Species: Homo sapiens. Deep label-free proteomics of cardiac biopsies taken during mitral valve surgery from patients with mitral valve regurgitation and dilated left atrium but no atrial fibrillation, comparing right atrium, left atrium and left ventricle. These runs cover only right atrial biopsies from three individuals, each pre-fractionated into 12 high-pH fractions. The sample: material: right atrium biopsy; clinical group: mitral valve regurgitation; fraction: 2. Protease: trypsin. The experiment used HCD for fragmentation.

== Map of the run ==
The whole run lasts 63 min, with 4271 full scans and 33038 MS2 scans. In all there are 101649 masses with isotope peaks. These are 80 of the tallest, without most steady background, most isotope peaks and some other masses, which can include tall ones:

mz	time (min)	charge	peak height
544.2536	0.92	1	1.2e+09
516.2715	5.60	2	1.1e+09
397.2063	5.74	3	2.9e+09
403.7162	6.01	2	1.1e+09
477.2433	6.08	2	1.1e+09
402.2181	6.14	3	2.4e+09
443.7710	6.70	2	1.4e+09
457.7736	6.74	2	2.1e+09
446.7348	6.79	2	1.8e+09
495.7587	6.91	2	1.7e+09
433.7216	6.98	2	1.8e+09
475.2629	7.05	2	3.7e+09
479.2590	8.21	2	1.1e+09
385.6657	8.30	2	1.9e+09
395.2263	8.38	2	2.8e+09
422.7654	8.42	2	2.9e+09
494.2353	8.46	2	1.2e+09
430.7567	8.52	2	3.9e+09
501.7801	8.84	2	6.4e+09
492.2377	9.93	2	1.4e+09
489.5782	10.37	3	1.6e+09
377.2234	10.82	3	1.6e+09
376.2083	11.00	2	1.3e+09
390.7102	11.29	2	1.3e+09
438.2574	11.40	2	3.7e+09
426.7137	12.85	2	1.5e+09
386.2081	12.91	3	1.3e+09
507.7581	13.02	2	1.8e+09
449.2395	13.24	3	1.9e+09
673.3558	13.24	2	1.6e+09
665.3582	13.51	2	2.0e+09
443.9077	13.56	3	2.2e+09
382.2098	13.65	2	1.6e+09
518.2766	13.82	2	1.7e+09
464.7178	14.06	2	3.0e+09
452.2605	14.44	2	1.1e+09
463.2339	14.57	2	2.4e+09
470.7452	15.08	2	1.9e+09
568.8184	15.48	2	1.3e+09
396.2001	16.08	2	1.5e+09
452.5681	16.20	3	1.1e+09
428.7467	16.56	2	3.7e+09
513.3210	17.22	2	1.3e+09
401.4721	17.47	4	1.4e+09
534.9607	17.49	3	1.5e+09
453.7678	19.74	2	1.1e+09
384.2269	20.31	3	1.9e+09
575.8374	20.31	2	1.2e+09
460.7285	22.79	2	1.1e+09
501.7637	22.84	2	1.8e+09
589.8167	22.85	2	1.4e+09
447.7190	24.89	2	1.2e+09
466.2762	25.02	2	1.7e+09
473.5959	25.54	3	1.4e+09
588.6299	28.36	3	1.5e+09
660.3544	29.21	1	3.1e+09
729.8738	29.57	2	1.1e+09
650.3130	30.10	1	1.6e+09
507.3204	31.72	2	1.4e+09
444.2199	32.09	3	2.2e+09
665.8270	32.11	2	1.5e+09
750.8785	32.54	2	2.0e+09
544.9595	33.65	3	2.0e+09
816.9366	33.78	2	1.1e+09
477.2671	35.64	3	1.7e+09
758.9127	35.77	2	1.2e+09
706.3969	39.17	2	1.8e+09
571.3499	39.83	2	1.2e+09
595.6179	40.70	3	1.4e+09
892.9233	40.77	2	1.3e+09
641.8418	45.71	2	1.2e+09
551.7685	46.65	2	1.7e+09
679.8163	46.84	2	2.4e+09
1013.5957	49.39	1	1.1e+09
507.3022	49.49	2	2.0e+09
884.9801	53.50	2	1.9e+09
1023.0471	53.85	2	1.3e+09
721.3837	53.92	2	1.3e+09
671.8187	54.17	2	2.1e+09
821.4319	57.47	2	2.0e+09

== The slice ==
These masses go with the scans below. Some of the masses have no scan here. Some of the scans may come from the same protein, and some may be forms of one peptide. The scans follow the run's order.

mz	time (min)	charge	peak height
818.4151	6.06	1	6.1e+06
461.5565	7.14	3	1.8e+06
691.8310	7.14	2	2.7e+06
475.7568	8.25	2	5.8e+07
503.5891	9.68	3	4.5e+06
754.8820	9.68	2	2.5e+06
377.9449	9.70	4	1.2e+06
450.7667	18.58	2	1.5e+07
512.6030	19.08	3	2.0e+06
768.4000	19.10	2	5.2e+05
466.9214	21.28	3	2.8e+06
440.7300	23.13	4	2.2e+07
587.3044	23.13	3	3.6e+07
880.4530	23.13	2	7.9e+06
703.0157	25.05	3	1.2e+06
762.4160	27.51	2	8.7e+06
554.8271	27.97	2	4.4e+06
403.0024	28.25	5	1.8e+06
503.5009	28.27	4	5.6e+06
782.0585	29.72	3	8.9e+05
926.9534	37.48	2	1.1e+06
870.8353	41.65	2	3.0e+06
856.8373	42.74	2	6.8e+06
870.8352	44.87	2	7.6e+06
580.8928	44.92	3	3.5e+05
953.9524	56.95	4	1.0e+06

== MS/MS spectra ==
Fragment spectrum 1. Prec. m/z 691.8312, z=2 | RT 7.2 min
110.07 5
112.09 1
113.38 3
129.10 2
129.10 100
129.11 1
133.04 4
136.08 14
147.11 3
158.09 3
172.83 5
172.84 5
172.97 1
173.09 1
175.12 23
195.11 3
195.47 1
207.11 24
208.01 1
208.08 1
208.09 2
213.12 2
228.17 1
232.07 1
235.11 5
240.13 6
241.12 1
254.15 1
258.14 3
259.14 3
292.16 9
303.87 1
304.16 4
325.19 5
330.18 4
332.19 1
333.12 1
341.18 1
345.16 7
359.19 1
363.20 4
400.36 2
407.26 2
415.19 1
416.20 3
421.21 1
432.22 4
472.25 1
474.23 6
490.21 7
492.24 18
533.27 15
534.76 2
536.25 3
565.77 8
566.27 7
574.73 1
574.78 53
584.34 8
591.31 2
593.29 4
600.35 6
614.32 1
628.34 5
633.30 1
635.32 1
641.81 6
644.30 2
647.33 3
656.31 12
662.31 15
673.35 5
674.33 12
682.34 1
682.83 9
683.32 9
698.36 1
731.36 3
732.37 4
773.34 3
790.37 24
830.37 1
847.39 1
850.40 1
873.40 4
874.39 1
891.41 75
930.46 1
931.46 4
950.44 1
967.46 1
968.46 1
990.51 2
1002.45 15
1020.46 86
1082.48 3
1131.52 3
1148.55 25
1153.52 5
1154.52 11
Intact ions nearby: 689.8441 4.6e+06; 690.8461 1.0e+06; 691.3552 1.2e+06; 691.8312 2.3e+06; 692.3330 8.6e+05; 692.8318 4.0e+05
ID: AYKETQETQER (confidence 99%)
Labelled peaks: {"immonium R-NH3": 112.09, "immonium Y": 136.08, "y1-NH3": 158.09, "y1": 175.12, "a2": 207.11, "b2": 235.11, "KE-H2O internal": 240.13, "KE internal": 258.14, "YK internal": 292.16, "y2": 304.16, "KET-H2O internal": 341.18, "KET internal": 359.19, "b3": 363.20, "y3-NH3": 415.19, "YKE internal": 421.21, "y3": 432.22, "b4-H2O": 474.23, "b4": 492.24, "y4": 533.27, "y9-H2O^2": 565.77, "y9-NH3^2": 566.27, "y9^2": 574.78, "b5": 593.29, "y5-H2O": 644.30, "y10^2": 656.31, "y5": 662.31, "parent-H2O^2": 682.83, "parent-H2O^2 M+1": 683.32, "y6-NH3": 773.34, "y6": 790.37, "b7": 850.40, "y7-H2O": 873.40, "y7-NH3": 874.39, "y7": 891.41, "y8-H2O": 1002.45, "y8": 1020.46, "y9-NH3": 1131.52, "y9": 1148.55}

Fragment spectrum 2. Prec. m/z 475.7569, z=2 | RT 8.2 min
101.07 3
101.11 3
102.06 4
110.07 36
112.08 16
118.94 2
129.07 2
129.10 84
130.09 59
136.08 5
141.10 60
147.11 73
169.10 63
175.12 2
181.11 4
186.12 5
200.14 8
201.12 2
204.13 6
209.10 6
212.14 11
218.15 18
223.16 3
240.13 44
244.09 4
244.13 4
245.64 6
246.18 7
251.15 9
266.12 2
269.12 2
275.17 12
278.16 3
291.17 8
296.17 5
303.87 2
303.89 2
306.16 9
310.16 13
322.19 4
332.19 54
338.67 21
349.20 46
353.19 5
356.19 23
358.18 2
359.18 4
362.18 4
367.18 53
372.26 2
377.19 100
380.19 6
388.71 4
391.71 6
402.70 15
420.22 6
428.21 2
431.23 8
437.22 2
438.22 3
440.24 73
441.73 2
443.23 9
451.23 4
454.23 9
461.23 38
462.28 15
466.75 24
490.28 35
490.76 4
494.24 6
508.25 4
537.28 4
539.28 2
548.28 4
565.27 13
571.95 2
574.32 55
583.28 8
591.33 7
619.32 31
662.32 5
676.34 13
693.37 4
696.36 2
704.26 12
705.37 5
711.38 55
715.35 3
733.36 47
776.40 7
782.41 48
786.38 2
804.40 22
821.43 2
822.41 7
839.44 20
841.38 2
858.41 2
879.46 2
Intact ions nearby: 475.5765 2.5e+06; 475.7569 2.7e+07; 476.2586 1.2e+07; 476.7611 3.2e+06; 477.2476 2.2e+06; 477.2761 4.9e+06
ID: AAHPIENAK (confidence 55%) / AAHIPENAK (confidence 15%) / another sequence or form (confidence 30%)
The order of two neighbouring residues is in doubt.
Labelled peaks under the best match: {"immonium K": 101.11, "immonium E": 102.06, "immonium H": 110.07, "y1-H2O": 129.10, "y1-NH3": 130.09, "y1": 147.11, "AH-CO internal": 181.11, "y2-H2O": 200.14, "y2-NH3": 201.12, "AH internal": 209.10, "y2": 218.15, "EN internal": 244.09, "b5^2": 245.64, "AHP internal": 306.16, "b6^2": 310.16, "y3": 332.19, "a4": 349.20, "b7-H2O^2": 358.18, "b4-H2O": 359.18, "b7^2": 367.18, "b4": 377.19, "b8^2": 402.70, "IENA internal": 428.21, "y8-H2O^2": 431.23, "y8^2": 440.24, "y4-H2O": 443.23, "PIEN internal": 454.23, "y4": 461.23, "a5": 462.28, "parent-H2O^2": 466.75, "b5": 490.28, "y5": 574.32, "a6": 591.33, "b6": 619.32, "a7": 705.37, "b7-H2O": 715.35, "b7": 733.36, "a8": 776.40, "b8-H2O": 786.38, "b8": 804.40, "y8": 879.46}

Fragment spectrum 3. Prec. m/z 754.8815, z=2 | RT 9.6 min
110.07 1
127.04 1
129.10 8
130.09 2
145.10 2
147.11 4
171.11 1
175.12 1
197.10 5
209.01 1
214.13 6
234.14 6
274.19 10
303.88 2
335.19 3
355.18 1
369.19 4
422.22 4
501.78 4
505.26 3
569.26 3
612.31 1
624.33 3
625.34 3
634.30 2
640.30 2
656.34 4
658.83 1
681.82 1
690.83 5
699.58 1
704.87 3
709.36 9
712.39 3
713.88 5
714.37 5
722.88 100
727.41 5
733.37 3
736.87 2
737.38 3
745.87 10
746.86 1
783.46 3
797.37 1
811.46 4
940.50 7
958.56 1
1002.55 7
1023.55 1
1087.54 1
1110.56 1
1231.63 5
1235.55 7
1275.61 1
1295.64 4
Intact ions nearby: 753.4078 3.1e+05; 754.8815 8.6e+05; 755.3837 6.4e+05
ID: GRPC(cam)KIVEM(ox)STSK (confidence 99%)
Labelled peaks: {"y1-H2O": 129.10, "y1-NH3": 130.09, "y1": 147.11, "b2-NH3": 197.10, "b2": 214.13, "y2": 234.14, "y3": 335.19, "y4": 422.22, "y5-CH4SO": 505.26, "y5": 569.26, "y6-CH4SO": 634.30, "b12^2": 681.82, "b6": 712.39, "parent-CH4SO^2": 722.88, "y7-CH4SO": 733.37, "parent-H2O^2": 745.87, "a7": 783.46, "y7": 797.37, "b7": 811.46, "b8": 940.50, "b9": 1087.54, "b10-CH4SO": 1110.56, "y11-CH4SO": 1231.63, "b11": 1275.61, "y11": 1295.64}

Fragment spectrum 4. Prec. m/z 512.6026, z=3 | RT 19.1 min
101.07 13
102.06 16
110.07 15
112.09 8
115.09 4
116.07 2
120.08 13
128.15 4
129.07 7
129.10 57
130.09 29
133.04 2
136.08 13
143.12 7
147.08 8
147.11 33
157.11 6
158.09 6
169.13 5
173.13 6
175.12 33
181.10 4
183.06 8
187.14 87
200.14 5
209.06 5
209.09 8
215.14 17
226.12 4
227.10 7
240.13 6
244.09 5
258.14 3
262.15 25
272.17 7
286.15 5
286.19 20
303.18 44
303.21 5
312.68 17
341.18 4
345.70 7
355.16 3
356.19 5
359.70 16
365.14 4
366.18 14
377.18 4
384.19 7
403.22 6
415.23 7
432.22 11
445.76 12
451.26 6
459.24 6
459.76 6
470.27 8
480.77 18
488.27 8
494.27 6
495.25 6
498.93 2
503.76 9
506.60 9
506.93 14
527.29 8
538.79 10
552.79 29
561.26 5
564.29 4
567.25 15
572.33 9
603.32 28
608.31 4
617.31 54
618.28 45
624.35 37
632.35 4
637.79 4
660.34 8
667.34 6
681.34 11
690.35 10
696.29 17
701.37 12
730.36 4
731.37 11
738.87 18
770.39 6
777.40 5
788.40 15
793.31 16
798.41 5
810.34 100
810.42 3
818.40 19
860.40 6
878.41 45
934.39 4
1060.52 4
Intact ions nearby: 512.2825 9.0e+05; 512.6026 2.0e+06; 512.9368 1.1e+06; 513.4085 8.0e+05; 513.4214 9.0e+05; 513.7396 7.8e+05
ID: RRYLESLGEEQR (confidence 99%)
Labelled peaks: {"immonium Q": 101.07, "immonium E": 102.06, "immonium R-NH3": 112.09, "immonium Y": 136.08, "b2^2": 157.11, "y1-NH3": 158.09, "y1": 175.12, "SLG-H2O internal": 240.13, "SLG internal": 258.14, "y2-NH3": 286.15, "y2": 303.18, "b5^2": 359.70, "b6^2": 403.22, "y3": 432.22, "b3-NH3": 459.24, "b7^2": 459.76, "b8^2": 488.27, "parent-H2O^3": 506.60, "parent-NH3^3": 506.93, "b9^2": 552.79, "y4": 561.26, "b4-NH3": 572.33, "b10-H2O^2": 608.31, "b10^2": 617.31, "y5": 618.28, "b11^2": 681.34, "y11^2": 690.35, "b5-NH3": 701.37, "y6": 731.37, "b6-NH3": 788.40, "y7": 818.40, "y9": 1060.52}

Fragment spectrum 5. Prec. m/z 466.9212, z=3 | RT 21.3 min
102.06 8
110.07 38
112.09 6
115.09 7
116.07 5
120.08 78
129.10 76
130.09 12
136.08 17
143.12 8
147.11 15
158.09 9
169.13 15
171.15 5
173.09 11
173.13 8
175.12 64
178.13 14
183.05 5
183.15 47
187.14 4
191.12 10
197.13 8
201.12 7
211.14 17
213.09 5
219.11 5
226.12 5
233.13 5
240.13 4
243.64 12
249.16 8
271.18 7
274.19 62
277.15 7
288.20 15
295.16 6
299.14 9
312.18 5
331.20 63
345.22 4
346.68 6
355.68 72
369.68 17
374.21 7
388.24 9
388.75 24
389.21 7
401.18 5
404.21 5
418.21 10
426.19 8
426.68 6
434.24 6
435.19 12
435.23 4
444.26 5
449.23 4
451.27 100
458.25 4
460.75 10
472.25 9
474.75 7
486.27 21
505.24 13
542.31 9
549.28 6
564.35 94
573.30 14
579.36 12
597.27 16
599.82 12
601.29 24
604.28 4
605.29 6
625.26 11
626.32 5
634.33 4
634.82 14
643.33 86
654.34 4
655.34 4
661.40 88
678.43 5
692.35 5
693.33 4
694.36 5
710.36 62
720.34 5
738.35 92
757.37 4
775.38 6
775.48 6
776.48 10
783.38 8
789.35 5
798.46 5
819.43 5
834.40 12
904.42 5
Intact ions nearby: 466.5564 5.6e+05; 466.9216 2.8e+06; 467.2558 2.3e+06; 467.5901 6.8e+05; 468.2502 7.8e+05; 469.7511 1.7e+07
ID: LSDREHPLYLR (confidence 99%)
Labelled peaks: {"immonium E": 102.06, "immonium H": 110.07, "immonium R-NH3": 112.09, "immonium Y": 136.08, "y1-NH3": 158.09, "a2": 173.13, "y1": 175.12, "PL-CO internal": 183.15, "b2": 201.12, "PL internal": 211.14, "LY-CO internal": 249.16, "y2-NH3": 271.18, "LY internal": 277.15, "y2": 288.20, "y5^2": 331.20, "b6^2": 369.68, "PLY internal": 374.21, "DRE internal": 401.18, "b7^2": 418.21, "y3-NH3": 434.24, "a4": 444.26, "y3": 451.27, "b4": 472.25, "b8^2": 474.75, "y8^2": 542.31, "y4": 564.35, "a5": 573.30, "y9^2": 599.82, "b5": 601.29, "y10-H2O^2": 634.33, "y10-NH3^2": 634.82, "y10^2": 643.33, "y5": 661.40, "a6": 710.36, "b6-H2O": 720.34, "b6": 738.35, "y6": 798.46}

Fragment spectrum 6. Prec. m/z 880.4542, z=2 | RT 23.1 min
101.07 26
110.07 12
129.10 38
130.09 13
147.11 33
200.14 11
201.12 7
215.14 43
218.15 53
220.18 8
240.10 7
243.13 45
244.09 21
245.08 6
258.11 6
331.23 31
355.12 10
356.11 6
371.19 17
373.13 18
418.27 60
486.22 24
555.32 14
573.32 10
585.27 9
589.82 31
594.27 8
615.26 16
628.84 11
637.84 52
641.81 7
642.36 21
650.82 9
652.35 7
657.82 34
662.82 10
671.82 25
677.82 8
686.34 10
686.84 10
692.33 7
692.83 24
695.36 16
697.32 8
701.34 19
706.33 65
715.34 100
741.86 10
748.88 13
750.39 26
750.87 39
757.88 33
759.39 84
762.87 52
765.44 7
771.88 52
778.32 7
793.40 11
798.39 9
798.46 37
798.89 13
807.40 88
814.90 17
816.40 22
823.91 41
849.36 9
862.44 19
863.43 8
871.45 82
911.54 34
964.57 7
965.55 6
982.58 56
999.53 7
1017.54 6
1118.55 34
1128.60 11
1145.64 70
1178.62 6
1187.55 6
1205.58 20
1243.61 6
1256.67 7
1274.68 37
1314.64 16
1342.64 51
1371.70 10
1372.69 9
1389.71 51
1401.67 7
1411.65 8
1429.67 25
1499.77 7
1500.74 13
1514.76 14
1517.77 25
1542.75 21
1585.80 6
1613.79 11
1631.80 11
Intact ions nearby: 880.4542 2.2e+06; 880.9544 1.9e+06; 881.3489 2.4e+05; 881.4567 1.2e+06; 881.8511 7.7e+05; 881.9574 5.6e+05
ID: LEQDEYALRSHSLAK (confidence 99%)
Labelled peaks: {"immonium Q": 101.07, "immonium H": 110.07, "y1-H2O": 129.10, "y1-NH3": 130.09, "y1": 147.11, "y2-H2O": 200.14, "y2-NH3": 201.12, "a2": 215.14, "y2": 218.15, "EQ-H2O internal": 240.10, "b2": 243.13, "QD internal": 244.09, "DE internal": 245.08, "EQ internal": 258.11, "y3": 331.23, "EQD-H2O internal": 355.12, "b3": 371.19, "EQD internal": 373.13, "y4": 418.27, "b4": 486.22, "y5": 555.32, "y10^2": 573.32, "b5": 615.26, "y11-H2O^2": 628.84, "y11^2": 637.84, "y6": 642.36, "b11-H2O^2": 662.82, "b11^2": 671.82, "y12^2": 695.36, "b12-H2O^2": 706.33, "b12^2": 715.34, "y13-H2O^2": 750.39, "y13-NH3^2": 750.87, "y13^2": 759.39, "b13-H2O^2": 762.87, "b13^2": 771.88, "b6": 778.32, "b14-H2O^2": 798.39, "y7": 798.46, "b14-NH3^2": 798.89, "b14^2": 807.40, "y14-H2O^2": 814.90, "y14^2": 823.91, "b7": 849.36, "parent-H2O^2": 871.45, "y8": 911.54, "y9-H2O": 964.57, "y9-NH3": 965.55, "y9": 982.58, "b9": 1118.55, "y10": 1145.64, "b10": 1205.58, "y11-H2O": 1256.67, "y11": 1274.68, "a11": 1314.64, "b11": 1342.64, "y12-H2O": 1371.70, "y12-NH3": 1372.69, "y12": 1389.71, "a12": 1401.67, "b12-H2O": 1411.65, "b12": 1429.67, "y13-H2O": 1499.77, "y13-NH3": 1500.74, "a13": 1514.76, "y13": 1517.77, "b13": 1542.75, "a14": 1585.80, "b14": 1613.79}

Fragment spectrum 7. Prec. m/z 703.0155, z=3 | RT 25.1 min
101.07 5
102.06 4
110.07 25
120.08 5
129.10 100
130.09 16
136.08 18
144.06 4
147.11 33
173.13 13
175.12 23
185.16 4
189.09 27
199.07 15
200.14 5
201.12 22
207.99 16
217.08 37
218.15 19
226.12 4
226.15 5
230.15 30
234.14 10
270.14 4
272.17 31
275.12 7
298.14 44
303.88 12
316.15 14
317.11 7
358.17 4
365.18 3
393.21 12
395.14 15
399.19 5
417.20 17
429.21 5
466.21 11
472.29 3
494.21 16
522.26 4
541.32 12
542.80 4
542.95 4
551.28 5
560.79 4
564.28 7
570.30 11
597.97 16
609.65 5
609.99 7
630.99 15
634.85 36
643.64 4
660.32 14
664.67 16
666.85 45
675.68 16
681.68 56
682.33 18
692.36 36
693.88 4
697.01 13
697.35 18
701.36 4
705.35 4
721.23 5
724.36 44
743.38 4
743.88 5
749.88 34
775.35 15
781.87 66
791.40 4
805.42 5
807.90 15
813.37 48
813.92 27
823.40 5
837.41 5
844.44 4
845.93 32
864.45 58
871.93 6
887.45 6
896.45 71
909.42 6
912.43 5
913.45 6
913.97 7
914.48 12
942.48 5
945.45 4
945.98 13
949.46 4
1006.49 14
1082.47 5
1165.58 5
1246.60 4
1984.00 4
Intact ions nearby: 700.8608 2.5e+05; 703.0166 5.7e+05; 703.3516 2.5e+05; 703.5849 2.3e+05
ID: DTVTKDN(deam)GIRPSSLEQM(ox)AK (confidence 99%)
Labelled peaks: {"immonium Q": 101.07, "immonium E": 102.06, "y1-H2O": 129.10, "y1-NH3": 130.09, "y1": 147.11, "a2": 189.09, "b2-H2O": 199.07, "y2-H2O": 200.14, "y2-NH3": 201.12, "b2": 217.08, "y2": 218.15, "TK internal": 230.15, "b3-H2O": 298.14, "b3": 316.15, "y3": 365.18, "b4-H2O": 399.19, "b4": 417.20, "b10^2": 551.28, "y16^3": 597.97, "y17^3": 630.99, "y12-CH4SO^2": 634.85, "b6": 660.32, "y18^3": 664.67, "y12^2": 666.85, "y13-CH4SO^2": 692.36, "parent-H2O^3": 697.01, "parent-NH3^3": 697.35, "y13^2": 724.36, "b14^2": 743.38, "b14^2 M+1": 743.88, "y14-CH4SO^2": 749.88, "b7": 775.35, "y14^2": 781.87, "b15^2": 807.90, "y15-CH4SO^2": 813.92, "y15-NH3^2": 837.41, "y15^2": 845.93, "y16-CH4SO^2": 864.45, "b16^2": 871.93, "y16-H2O^2": 887.45, "y16^2": 896.45, "b9": 945.45, "y17^2": 945.98, "y9": 1006.49}

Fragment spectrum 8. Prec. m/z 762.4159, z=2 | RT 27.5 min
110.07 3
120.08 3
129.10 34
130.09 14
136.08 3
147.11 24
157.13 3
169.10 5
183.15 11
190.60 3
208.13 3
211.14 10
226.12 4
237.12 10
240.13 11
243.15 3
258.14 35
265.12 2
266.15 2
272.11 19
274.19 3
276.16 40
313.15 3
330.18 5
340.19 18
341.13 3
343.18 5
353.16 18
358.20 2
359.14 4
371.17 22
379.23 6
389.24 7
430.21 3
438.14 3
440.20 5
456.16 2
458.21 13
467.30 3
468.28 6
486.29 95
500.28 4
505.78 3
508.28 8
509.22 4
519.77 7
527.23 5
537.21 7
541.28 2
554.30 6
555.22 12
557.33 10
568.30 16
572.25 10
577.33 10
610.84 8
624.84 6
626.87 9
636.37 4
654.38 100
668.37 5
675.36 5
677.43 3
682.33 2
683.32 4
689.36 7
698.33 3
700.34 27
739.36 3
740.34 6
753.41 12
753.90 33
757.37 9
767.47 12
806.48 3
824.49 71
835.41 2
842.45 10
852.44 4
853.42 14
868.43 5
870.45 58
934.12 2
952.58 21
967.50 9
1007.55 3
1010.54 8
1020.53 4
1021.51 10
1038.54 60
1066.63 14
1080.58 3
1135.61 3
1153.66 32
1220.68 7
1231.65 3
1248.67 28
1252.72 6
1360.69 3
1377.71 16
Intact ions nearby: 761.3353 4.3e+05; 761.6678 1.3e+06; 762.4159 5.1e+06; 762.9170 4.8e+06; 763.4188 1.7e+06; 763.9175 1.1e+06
ID: C(pyrocam)KVSNKGLPAPIEK (confidence 75%) / another sequence or form (confidence 25%)
Labelled peaks: {"y1-H2O": 129.10, "y1-NH3": 130.09, "y1": 147.11, "PA internal": 169.10, "LP-CO internal": 183.15, "LP internal": 211.14, "NK internal": 243.15, "y2-H2O": 258.14, "PAP internal": 266.15, "b2": 272.11, "y2": 276.16, "SNK internal": 330.18, "PIE internal": 340.19, "a3": 343.18, "b3-H2O": 353.16, "b3": 371.17, "LPAP internal": 379.23, "y3": 389.24, "a4": 430.21, "b4-H2O": 440.20, "b4": 458.21, "y4-H2O": 468.28, "y4": 486.29, "PAPIE internal": 508.28, "b10^2": 519.77, "b5-NH3": 555.22, "y5": 557.33, "b11^2": 568.30, "b5": 572.25, "y11^2": 577.33, "b12^2": 624.84, "y12^2": 626.87, "y6-H2O": 636.37, "y6": 654.38, "b6-H2O": 682.33, "b6-NH3": 683.32, "b13^2": 689.36, "b6": 700.34, "b7-H2O": 739.36, "b7-NH3": 740.34, "parent-H2O^2": 753.41, "parent-NH3^2": 753.90, "b7": 757.37, "y7": 767.47, "y8-H2O": 806.48, "y8": 824.49, "a8": 842.45, "b8-H2O": 852.44, "b8-NH3": 853.42, "b8": 870.45, "y9": 952.58, "b9": 967.50, "a10": 1010.54, "b10-H2O": 1020.53, "b10-NH3": 1021.51, "b10": 1038.54, "y10": 1066.63, "y11": 1153.66, "a12": 1220.68, "b12-NH3": 1231.65, "b12": 1248.67, "y12": 1252.72, "b13-NH3": 1360.69, "b13": 1377.71}

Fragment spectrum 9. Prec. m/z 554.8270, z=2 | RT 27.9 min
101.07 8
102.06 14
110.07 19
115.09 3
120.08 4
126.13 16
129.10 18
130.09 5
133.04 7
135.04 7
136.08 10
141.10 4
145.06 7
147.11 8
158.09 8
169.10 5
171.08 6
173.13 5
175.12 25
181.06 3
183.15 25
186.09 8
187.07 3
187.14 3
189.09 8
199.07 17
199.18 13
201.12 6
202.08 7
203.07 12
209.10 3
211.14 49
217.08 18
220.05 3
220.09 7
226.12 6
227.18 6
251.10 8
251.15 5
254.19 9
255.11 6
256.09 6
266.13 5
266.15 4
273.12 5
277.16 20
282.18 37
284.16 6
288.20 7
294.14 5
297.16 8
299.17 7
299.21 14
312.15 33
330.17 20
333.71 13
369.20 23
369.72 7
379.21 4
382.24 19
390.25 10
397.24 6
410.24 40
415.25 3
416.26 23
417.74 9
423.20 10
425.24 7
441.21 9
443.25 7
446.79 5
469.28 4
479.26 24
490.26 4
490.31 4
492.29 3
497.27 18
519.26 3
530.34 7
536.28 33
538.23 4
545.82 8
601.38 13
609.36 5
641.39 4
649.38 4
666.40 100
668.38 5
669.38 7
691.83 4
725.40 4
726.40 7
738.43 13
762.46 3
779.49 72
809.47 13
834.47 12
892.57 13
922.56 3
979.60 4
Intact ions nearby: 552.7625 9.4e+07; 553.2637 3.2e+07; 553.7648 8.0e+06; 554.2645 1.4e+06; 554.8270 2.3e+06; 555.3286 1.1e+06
ID: ESIIIHQLR (confidence 99%)
Labelled peaks: {"immonium Q": 101.07, "a1": 102.06, "immonium H": 110.07, "y1-NH3": 158.09, "y1": 175.12, "a2": 189.09, "b2-H2O": 199.07, "b2": 217.08, "y4^2": 277.16, "y2": 288.20, "b3-H2O": 312.15, "b3": 330.17, "y5^2": 333.71, "IHQ internal": 379.21, "y6^2": 390.25, "a4": 415.25, "y3": 416.26, "b4-H2O": 425.24, "b4": 443.25, "y7^2": 446.79, "y8^2": 490.31, "IIHQ internal": 492.29, "parent-H2O^2": 545.82, "y5-NH3": 649.38, "y5": 666.40, "y6-NH3": 762.46, "y6": 779.49, "y7": 892.57, "y8": 979.60}

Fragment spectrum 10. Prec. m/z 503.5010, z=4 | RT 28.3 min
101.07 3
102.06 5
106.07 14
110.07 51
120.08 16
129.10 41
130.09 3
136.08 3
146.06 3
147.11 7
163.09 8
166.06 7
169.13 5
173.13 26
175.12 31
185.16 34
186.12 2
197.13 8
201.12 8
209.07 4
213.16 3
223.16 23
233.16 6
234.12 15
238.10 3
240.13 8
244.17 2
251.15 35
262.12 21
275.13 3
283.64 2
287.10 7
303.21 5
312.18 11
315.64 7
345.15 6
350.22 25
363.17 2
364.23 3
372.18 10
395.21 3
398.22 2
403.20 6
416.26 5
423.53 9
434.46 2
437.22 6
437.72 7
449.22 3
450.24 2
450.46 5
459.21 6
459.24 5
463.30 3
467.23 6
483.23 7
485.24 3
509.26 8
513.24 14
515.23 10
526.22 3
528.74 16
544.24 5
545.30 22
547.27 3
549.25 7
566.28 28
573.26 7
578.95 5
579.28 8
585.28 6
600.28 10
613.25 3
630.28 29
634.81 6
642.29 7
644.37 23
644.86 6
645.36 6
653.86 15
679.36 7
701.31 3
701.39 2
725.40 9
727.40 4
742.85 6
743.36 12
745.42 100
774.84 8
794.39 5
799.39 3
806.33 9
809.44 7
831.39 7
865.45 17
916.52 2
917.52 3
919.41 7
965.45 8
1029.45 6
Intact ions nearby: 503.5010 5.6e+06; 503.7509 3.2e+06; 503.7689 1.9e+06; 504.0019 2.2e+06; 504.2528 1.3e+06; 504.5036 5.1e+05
ID: VIHLFDEKGNDLGNM(ox)HR (confidence 99%)
Labelled peaks: {"immonium E": 102.06, "immonium H": 110.07, "immonium F": 120.08, "y1": 175.12, "a2": 185.16, "b2": 213.16, "y5-CH4SO^2": 283.64, "GND internal": 287.10, "y2": 312.18, "y5^2": 315.64, "b3": 350.22, "IHL internal": 364.23, "y6^2": 372.18, "y3-CH4SO": 395.21, "HLF internal": 398.22, "y15^4": 450.46, "y3": 459.21, "b4": 463.30, "y9-CH4SO^2": 483.23, "y4-CH4SO": 509.26, "HLFD internal": 513.24, "y9^2": 515.23, "y10-CH4SO^2": 547.27, "y5-CH4SO": 566.28, "y4": 573.26, "y10^2": 579.28, "y15^3": 600.28, "y5-NH3": 613.25, "y5": 630.28, "b11^2": 634.81, "y6-CH4SO": 679.36, "y12^2": 701.31, "b6": 725.40, "y13-CH4SO^2": 742.85, "y6": 743.36, "y13^2": 774.84, "y7-CH4SO": 794.39, "y14-CH4SO^2": 799.39, "y14^2": 831.39, "y9-CH4SO": 965.45, "y9": 1029.45}

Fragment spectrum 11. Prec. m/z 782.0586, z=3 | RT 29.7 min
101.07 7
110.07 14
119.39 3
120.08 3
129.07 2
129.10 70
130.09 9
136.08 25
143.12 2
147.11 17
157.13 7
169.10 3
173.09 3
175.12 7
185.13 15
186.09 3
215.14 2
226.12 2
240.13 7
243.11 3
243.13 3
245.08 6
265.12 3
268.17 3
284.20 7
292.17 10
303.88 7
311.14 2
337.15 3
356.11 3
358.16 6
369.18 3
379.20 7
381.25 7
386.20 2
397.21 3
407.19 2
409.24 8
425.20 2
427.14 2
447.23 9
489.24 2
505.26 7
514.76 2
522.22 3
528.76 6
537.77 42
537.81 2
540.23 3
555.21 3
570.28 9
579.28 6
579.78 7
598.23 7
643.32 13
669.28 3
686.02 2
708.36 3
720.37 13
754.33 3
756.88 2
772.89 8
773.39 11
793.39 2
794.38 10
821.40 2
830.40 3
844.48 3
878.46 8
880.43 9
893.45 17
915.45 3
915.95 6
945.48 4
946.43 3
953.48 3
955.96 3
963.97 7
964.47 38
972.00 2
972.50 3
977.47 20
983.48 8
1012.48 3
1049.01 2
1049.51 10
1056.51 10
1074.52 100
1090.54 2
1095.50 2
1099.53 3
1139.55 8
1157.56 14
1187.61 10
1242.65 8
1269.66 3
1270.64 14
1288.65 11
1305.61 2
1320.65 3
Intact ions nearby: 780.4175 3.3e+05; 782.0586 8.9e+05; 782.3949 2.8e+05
ID: GQPREPQ(deam)VYTLPPSREEMTK (confidence 80%) / GQ(deam)PREPQVYTLPPSREEMTK (confidence 10%)
The doubt is over which residue is modified.
Labelled peaks under the best match: {"immonium Q": 101.07, "y1-H2O": 129.10, "y1-NH3": 130.09, "immonium Y": 136.08, "y1": 147.11, "b2": 186.09, "TL internal": 215.14, "QP internal": 226.12, "YT internal": 265.12, "y3": 379.20, "TLPP internal": 409.24, "b8^2": 447.23, "y8^2": 489.24, "b9^2": 528.76, "y9^2": 537.77, "b10-H2O^2": 570.28, "b10^2": 579.28, "b10^2 M+1": 579.78, "y18^3": 720.37, "y6": 793.39, "b7": 794.38, "y7": 880.43, "b8": 893.45, "y8": 977.47, "b17^2": 983.48, "b18^2": 1049.01, "b9": 1056.51, "y9": 1074.52, "b19-H2O^2": 1090.54, "b19^2": 1099.53, "b10-H2O": 1139.55, "b10": 1157.56, "y10": 1187.61, "a11": 1242.65, "b11": 1270.64, "y11": 1288.65}

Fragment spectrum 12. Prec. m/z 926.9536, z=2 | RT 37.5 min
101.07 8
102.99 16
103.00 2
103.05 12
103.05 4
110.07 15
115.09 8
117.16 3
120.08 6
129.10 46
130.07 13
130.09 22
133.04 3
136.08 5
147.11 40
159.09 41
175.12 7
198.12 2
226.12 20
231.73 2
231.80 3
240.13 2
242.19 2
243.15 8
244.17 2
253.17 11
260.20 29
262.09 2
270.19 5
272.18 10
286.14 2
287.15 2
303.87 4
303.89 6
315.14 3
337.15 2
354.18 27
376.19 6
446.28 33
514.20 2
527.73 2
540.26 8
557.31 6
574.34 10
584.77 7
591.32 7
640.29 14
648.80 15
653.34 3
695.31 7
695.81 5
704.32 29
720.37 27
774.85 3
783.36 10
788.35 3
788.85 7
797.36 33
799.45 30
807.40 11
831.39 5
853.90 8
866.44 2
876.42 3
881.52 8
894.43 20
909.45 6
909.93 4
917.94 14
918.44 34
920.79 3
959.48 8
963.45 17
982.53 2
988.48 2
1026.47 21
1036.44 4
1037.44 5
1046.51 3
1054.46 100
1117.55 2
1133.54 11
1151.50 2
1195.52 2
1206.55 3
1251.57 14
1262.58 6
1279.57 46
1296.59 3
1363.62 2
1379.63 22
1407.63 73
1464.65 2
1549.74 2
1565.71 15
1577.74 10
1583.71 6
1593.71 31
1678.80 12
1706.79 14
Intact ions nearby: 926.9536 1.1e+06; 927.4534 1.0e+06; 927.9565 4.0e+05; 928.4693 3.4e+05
ID: LRSSFESSC(cam)PQQWIK (confidence 99%)
Labelled peaks: {"immonium Q": 101.07, "immonium F": 120.08, "y1-H2O": 129.10, "y1-NH3": 130.09, "immonium C(cam)": 133.04, "y1": 147.11, "immonium W": 159.09, "PQ-CO internal": 198.12, "PQ internal": 226.12, "y2-H2O": 242.19, "b2-NH3": 253.17, "y2": 260.20, "b2": 270.19, "QW-CO internal": 287.15, "QW internal": 315.14, "PQQ internal": 354.18, "y3": 446.28, "C(cam)PQQ internal": 514.20, "b9^2": 527.73, "PQQW internal": 540.26, "y4-NH3": 557.31, "y4": 574.34, "b5": 591.32, "b11^2": 640.29, "PQQWI internal": 653.34, "b12-H2O^2": 695.31, "b12-NH3^2": 695.81, "b12^2": 704.32, "b6": 720.37, "y13-H2O^2": 783.36, "b13-H2O^2": 788.35, "b13-NH3^2": 788.85, "b13^2": 797.36, "y6": 799.45, "b7": 807.40, "b14^2": 853.90, "a8": 866.44, "b8-H2O": 876.42, "b8": 894.43, "parent-H2O^2": 917.94, "parent-NH3^2": 918.44, "y7": 959.48, "a9": 1026.47, "b9-H2O": 1036.44, "b9-NH3": 1037.44, "y8": 1046.51, "b9": 1054.46, "y9": 1133.54, "b10": 1151.50, "a11": 1251.57, "y10": 1262.58, "b11": 1279.57, "a12": 1379.63, "b12": 1407.63, "y13-H2O": 1565.71, "y13": 1583.71, "b13": 1593.71, "a14": 1678.80, "b14": 1706.79}

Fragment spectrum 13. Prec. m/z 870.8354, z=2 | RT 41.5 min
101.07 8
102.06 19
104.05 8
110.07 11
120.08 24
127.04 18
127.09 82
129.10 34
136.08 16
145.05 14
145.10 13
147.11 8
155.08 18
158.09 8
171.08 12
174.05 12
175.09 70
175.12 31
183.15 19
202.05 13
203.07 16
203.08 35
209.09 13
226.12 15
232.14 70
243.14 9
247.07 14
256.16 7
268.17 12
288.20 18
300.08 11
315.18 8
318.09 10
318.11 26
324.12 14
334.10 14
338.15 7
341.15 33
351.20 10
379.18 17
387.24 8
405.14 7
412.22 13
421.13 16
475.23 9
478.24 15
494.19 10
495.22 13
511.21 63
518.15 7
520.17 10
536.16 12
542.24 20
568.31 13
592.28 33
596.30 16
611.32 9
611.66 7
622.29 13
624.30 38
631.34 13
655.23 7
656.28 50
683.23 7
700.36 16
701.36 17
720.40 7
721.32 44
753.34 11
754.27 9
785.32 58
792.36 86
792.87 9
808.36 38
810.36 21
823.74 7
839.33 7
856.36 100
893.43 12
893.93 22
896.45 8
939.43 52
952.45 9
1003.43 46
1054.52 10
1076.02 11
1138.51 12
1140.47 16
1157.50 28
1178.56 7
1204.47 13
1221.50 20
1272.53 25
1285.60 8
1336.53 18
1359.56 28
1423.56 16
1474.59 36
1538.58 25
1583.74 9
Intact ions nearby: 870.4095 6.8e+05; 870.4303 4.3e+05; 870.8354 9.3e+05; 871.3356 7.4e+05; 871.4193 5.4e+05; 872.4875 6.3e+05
ID: AMDSDW(diox)FAENYM(ox)GR (confidence 90%)
Labelled peaks: {"immonium E": 102.06, "immonium M": 104.05, "immonium F": 120.08, "immonium Y": 136.08, "y1-NH3": 158.09, "a2": 175.09, "y1": 175.12, "b2": 203.08, "y2": 232.14, "DSD-H2O internal": 300.08, "y3-CH4SO": 315.18, "DSD internal": 318.09, "b3": 318.11, "MDS internal": 334.10, "y3": 379.18, "b4": 405.14, "SDW(diox) internal": 421.13, "y4-CH4SO": 478.24, "b5": 520.17, "DSDW(diox) internal": 536.16, "y4": 542.24, "y5-CH4SO": 592.28, "y5": 656.28, "y6-CH4SO": 721.32, "y6": 785.32, "y7-CH4SO": 792.36, "y7-NH3": 839.33, "y7": 856.36, "y8-CH4SO": 939.43, "y8": 1003.43, "y9-CH4SO": 1157.50, "y9-NH3": 1204.47, "y9": 1221.50, "y10-CH4SO": 1272.53, "y10": 1336.53, "y11-CH4SO": 1359.56, "y11": 1423.56, "y12-CH4SO": 1474.59, "y12": 1538.58}

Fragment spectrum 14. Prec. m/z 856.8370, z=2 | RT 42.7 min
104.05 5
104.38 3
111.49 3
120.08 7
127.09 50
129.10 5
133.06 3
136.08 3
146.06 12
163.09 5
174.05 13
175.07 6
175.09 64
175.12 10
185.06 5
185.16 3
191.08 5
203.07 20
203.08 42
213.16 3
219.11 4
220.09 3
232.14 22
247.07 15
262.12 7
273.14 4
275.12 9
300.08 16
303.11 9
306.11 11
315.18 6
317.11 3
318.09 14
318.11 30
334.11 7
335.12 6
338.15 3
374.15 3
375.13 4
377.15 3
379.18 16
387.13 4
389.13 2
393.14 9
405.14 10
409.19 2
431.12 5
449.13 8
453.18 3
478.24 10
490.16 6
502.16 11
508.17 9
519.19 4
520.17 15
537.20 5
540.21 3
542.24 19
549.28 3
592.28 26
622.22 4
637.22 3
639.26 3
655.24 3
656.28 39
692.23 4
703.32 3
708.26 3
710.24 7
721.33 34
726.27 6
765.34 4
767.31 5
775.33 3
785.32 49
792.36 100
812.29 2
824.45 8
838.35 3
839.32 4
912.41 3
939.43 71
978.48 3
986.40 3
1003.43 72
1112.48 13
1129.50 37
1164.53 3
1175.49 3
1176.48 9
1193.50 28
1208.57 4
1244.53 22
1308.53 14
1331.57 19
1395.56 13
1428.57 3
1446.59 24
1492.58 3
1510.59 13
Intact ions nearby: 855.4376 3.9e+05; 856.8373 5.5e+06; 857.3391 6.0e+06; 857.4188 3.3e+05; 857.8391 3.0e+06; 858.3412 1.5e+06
Compared with scan 13, the neutral mass is about 28.00 Da lighter. The peaks in common include that scan's b5, y1, y2, y3, y4, y5, y6 and y8. Moved by the same mass: scan 13's y9 to 1193.50, y10 to 1308.53, y11 to 1395.56, y12 to 1510.59.
ID: AMDSDW(kyn)FAENYM(ox)GR (confidence 90%)
Labelled peaks: {"immonium M": 104.05, "immonium F": 120.08, "immonium Y": 136.08, "DS-CO internal": 175.07, "a2": 175.09, "y1": 175.12, "DS-H2O internal": 185.06, "DS internal": 203.07, "b2": 203.08, "FA internal": 219.11, "y2": 232.14, "MD internal": 247.07, "DSD-H2O internal": 300.08, "DW(kyn) internal": 306.11, "y3-CH4SO": 315.18, "DSD internal": 318.09, "b3": 318.11, "MDS internal": 334.11, "W(kyn)F internal": 338.15, "SDW(kyn)-H2O internal": 375.13, "a4": 377.15, "y3": 379.18, "b4-H2O": 387.13, "SDW(kyn) internal": 393.14, "b4": 405.14, "W(kyn)FA internal": 409.19, "MDSD internal": 449.13, "DW(kyn)F internal": 453.18, "y4-CH4SO": 478.24, "b5-H2O": 502.16, "DSDW(kyn) internal": 508.17, "b5": 520.17, "SDW(kyn)F internal": 540.21, "y4": 542.24, "y5-CH4SO": 592.28, "y5-NH3": 639.26, "y5": 656.28, "b6-H2O": 692.23, "b6": 710.24, "y6-CH4SO": 721.33, "y6-H2O": 767.31, "y6": 785.32, "y7-CH4SO": 792.36, "y7-H2O": 838.35, "y8-CH4SO": 939.43, "y8-NH3": 986.40, "y8": 1003.43, "y9-CH4SO": 1129.50, "y9-H2O": 1175.49, "y9-NH3": 1176.48, "y9": 1193.50, "y10-CH4SO": 1244.53, "y10": 1308.53, "y11-CH4SO": 1331.57, "y11": 1395.56, "y12-CH4SO": 1446.59, "y12-H2O": 1492.58, "y12": 1510.59}

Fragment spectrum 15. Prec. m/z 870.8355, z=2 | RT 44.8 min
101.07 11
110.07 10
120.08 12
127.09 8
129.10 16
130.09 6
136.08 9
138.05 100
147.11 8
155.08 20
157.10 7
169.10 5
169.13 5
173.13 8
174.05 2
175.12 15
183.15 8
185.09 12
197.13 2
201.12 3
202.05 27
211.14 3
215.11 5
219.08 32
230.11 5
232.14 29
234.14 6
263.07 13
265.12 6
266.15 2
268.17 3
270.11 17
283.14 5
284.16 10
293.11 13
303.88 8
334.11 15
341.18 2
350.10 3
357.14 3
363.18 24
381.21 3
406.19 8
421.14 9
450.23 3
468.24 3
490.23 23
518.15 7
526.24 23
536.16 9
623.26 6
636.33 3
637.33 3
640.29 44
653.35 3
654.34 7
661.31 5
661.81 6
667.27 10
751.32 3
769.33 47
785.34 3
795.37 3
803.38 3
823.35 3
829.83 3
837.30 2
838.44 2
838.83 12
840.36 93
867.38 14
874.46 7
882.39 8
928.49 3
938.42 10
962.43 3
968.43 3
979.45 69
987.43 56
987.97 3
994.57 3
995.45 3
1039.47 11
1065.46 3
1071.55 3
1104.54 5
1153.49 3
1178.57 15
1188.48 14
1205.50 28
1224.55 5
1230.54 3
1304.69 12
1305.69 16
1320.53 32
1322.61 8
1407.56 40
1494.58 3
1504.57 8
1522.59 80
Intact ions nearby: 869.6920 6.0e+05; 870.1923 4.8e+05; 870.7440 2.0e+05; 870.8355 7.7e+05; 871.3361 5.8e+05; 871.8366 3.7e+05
ID: AM(ox)DSDW(diox)FAENYMGR (confidence 90%)
Labelled peaks: {"immonium F": 120.08, "immonium Y": 136.08, "b2-CH4SO": 155.08, "y1": 175.12, "y2-NH3": 215.11, "b2": 219.08, "y2": 232.14, "M(ox)D internal": 263.07, "b3-CH4SO": 270.11, "b3": 334.11, "M(ox)DS internal": 350.10, "b4-CH4SO": 357.14, "y3": 363.18, "b4": 421.14, "b5-H2O": 518.15, "y4": 526.24, "b5": 536.16, "y5-NH3": 623.26, "y5": 640.29, "y6-H2O": 751.32, "y6": 769.33, "y7-NH3": 823.35, "b7-CH4SO": 837.30, "parent-CH4SO^2": 838.83, "y7": 840.36, "y8": 987.43, "y9-NH3": 1188.48, "y9": 1205.50, "y10": 1320.53, "y11": 1407.56, "y12-H2O": 1504.57, "y12": 1522.59}

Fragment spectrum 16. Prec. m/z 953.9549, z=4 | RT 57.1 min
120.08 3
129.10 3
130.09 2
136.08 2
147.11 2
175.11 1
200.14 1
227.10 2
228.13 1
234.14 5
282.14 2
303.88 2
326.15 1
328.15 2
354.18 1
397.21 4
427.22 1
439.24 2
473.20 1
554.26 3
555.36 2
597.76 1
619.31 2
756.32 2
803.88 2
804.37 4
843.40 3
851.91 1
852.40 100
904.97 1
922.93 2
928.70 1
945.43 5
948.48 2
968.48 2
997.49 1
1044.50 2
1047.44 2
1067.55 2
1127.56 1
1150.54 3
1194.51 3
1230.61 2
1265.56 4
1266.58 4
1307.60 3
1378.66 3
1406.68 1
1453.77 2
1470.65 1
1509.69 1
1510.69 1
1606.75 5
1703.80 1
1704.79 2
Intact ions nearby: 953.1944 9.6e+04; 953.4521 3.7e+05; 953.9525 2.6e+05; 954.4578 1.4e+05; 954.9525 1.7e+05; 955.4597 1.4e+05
ID: TPEVTC(cam)VVVDVSHEDPEVQ(deam)FKWYVDGVEVHNAK (confidence 40%) / TPEVTC(cam)VVVDVSHEDPEVQFKWYVDGVEVHNAK selected as M+1 (confidence 10%) / another sequence or form (confidence 50%)
The extra dalton could be deamidation or an isotope peak.
Labelled peaks under the best match: {"immonium F": 120.08, "y1-H2O": 129.10, "y1-NH3": 130.09, "immonium Y": 136.08, "y1": 147.11, "y2-H2O": 200.14, "b3": 328.15, "b4": 427.22, "y32^4": 928.70, "y9": 968.48, "y10": 1067.55, "y11": 1230.61, "y22^2": 1307.60}

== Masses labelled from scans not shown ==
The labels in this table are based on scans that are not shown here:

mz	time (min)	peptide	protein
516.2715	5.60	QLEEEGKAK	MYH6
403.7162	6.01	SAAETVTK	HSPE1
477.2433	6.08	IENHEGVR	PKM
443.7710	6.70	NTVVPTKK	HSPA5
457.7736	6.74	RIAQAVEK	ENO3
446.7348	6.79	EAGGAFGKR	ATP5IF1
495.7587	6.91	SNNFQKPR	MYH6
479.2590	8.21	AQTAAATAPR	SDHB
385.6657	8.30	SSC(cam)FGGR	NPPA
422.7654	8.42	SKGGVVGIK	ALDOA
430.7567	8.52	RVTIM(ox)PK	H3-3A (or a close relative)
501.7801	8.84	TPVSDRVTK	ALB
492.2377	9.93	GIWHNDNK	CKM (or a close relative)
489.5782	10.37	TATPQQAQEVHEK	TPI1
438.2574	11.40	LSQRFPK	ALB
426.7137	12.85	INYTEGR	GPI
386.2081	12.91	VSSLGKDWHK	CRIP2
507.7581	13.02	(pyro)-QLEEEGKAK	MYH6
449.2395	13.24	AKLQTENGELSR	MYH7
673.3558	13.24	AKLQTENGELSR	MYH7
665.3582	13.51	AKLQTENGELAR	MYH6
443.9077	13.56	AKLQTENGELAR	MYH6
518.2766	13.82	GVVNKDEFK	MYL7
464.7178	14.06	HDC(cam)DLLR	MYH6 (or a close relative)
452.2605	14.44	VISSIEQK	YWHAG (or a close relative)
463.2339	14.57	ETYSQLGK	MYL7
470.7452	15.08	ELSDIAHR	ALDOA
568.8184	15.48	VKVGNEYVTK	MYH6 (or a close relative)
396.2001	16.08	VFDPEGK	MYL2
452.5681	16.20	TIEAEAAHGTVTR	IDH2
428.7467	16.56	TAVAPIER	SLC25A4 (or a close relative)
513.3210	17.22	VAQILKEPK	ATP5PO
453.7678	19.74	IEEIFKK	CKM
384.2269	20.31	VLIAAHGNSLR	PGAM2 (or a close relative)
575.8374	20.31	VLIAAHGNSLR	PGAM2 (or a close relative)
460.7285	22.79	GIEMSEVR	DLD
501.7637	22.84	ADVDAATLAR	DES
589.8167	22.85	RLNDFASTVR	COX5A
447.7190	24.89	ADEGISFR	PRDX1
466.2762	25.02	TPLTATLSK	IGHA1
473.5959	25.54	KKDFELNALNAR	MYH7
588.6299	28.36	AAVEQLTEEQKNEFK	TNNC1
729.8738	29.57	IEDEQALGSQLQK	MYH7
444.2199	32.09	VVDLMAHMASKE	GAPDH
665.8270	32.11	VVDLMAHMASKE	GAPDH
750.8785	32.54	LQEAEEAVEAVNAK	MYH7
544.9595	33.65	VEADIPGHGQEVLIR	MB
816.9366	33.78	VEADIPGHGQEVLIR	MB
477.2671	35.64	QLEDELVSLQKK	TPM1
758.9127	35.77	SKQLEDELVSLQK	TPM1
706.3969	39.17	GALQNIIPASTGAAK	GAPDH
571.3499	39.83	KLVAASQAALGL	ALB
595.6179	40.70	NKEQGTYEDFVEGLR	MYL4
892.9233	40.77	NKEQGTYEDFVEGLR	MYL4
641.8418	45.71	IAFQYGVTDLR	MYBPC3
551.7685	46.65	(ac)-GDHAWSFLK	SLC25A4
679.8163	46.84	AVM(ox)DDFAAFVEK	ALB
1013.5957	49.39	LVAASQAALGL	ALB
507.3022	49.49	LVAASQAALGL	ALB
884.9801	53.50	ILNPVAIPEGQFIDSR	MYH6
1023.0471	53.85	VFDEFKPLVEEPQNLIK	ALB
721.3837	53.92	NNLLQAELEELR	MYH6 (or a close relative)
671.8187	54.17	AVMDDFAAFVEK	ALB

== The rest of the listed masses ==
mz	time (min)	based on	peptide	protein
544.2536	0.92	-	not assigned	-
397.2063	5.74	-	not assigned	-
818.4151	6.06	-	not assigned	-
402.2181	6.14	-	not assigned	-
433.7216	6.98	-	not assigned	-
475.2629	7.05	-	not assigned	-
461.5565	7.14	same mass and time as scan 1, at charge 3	AYKETQETQER	MTIF3
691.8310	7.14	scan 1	AYKETQETQER	MTIF3
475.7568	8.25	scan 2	AAHPIENAK (uncertain)	-
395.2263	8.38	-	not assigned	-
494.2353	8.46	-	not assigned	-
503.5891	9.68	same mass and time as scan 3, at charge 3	GRPC(cam)KIVEM(ox)STSK	EIF5A (or a close relative)
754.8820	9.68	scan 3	GRPC(cam)KIVEM(ox)STSK	EIF5A (or a close relative)
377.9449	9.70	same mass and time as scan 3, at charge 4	GRPC(cam)KIVEM(ox)STSK	EIF5A (or a close relative)
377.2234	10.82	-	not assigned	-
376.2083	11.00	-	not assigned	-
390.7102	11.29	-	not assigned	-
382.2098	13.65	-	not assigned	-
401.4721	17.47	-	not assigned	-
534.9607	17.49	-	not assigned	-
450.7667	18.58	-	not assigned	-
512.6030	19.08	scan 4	RRYLESLGEEQR	NUCB1
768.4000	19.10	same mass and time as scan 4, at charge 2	RRYLESLGEEQR	NUCB1
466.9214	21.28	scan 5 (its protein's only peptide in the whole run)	LSDREHPLYLR	RASSF3 (rests on one peptide)
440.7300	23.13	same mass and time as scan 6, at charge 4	LEQDEYALRSHSLAK	HADHB
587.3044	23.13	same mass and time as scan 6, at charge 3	LEQDEYALRSHSLAK	HADHB
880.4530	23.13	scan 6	LEQDEYALRSHSLAK	HADHB
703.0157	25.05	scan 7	DTVTKDN(deam)GIRPSSLEQM(ox)AK	HADHB
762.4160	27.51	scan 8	C(pyrocam)KVSNKGLPAPIEK (uncertain)	IGHG2, if the peptide is right
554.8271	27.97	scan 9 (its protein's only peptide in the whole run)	ESIIIHQLR	FILIP1 (rests on one peptide)
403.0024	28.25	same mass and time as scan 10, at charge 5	VIHLFDEKGNDLGNM(ox)HR	MTIF3
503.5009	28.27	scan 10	VIHLFDEKGNDLGNM(ox)HR	MTIF3
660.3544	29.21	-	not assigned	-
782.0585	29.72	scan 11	GQPREPQ(deam)VYTLPPSREEMTK (site uncertain)	IGHG2 (or a close relative)
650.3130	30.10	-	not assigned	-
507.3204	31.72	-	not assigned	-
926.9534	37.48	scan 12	LRSSFESSC(cam)PQQWIK	COA6
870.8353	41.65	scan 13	AMDSDW(diox)FAENYM(ox)GR	HADHB
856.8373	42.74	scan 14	AMDSDW(kyn)FAENYM(ox)GR	HADHB
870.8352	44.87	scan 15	AM(ox)DSDW(diox)FAENYMGR	HADHB
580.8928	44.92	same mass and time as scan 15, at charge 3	AM(ox)DSDW(diox)FAENYMGR	HADHB
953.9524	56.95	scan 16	TPEVTC(cam)VVVDVSHEDPEVQ(deam)FKWYVDGVEVHNAK (only a guess)	IGHG3, if the peptide is right
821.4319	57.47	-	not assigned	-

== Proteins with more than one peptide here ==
- Scans 1 and 10: 2 peptides of Translation initiation factor IF-3, mitochondrial (MTIF3, Q9H2K0). These scans cover residues 86-102 and 250-260 of its 278 residues.
- Scans 6, 7, 13, 14 and 15: 3 peptides of Trifunctional enzyme subunit beta, mitochondrial (HADHB, P55084). These scans cover residues 239-253, 273-291 and 392-405 of its 474 residues.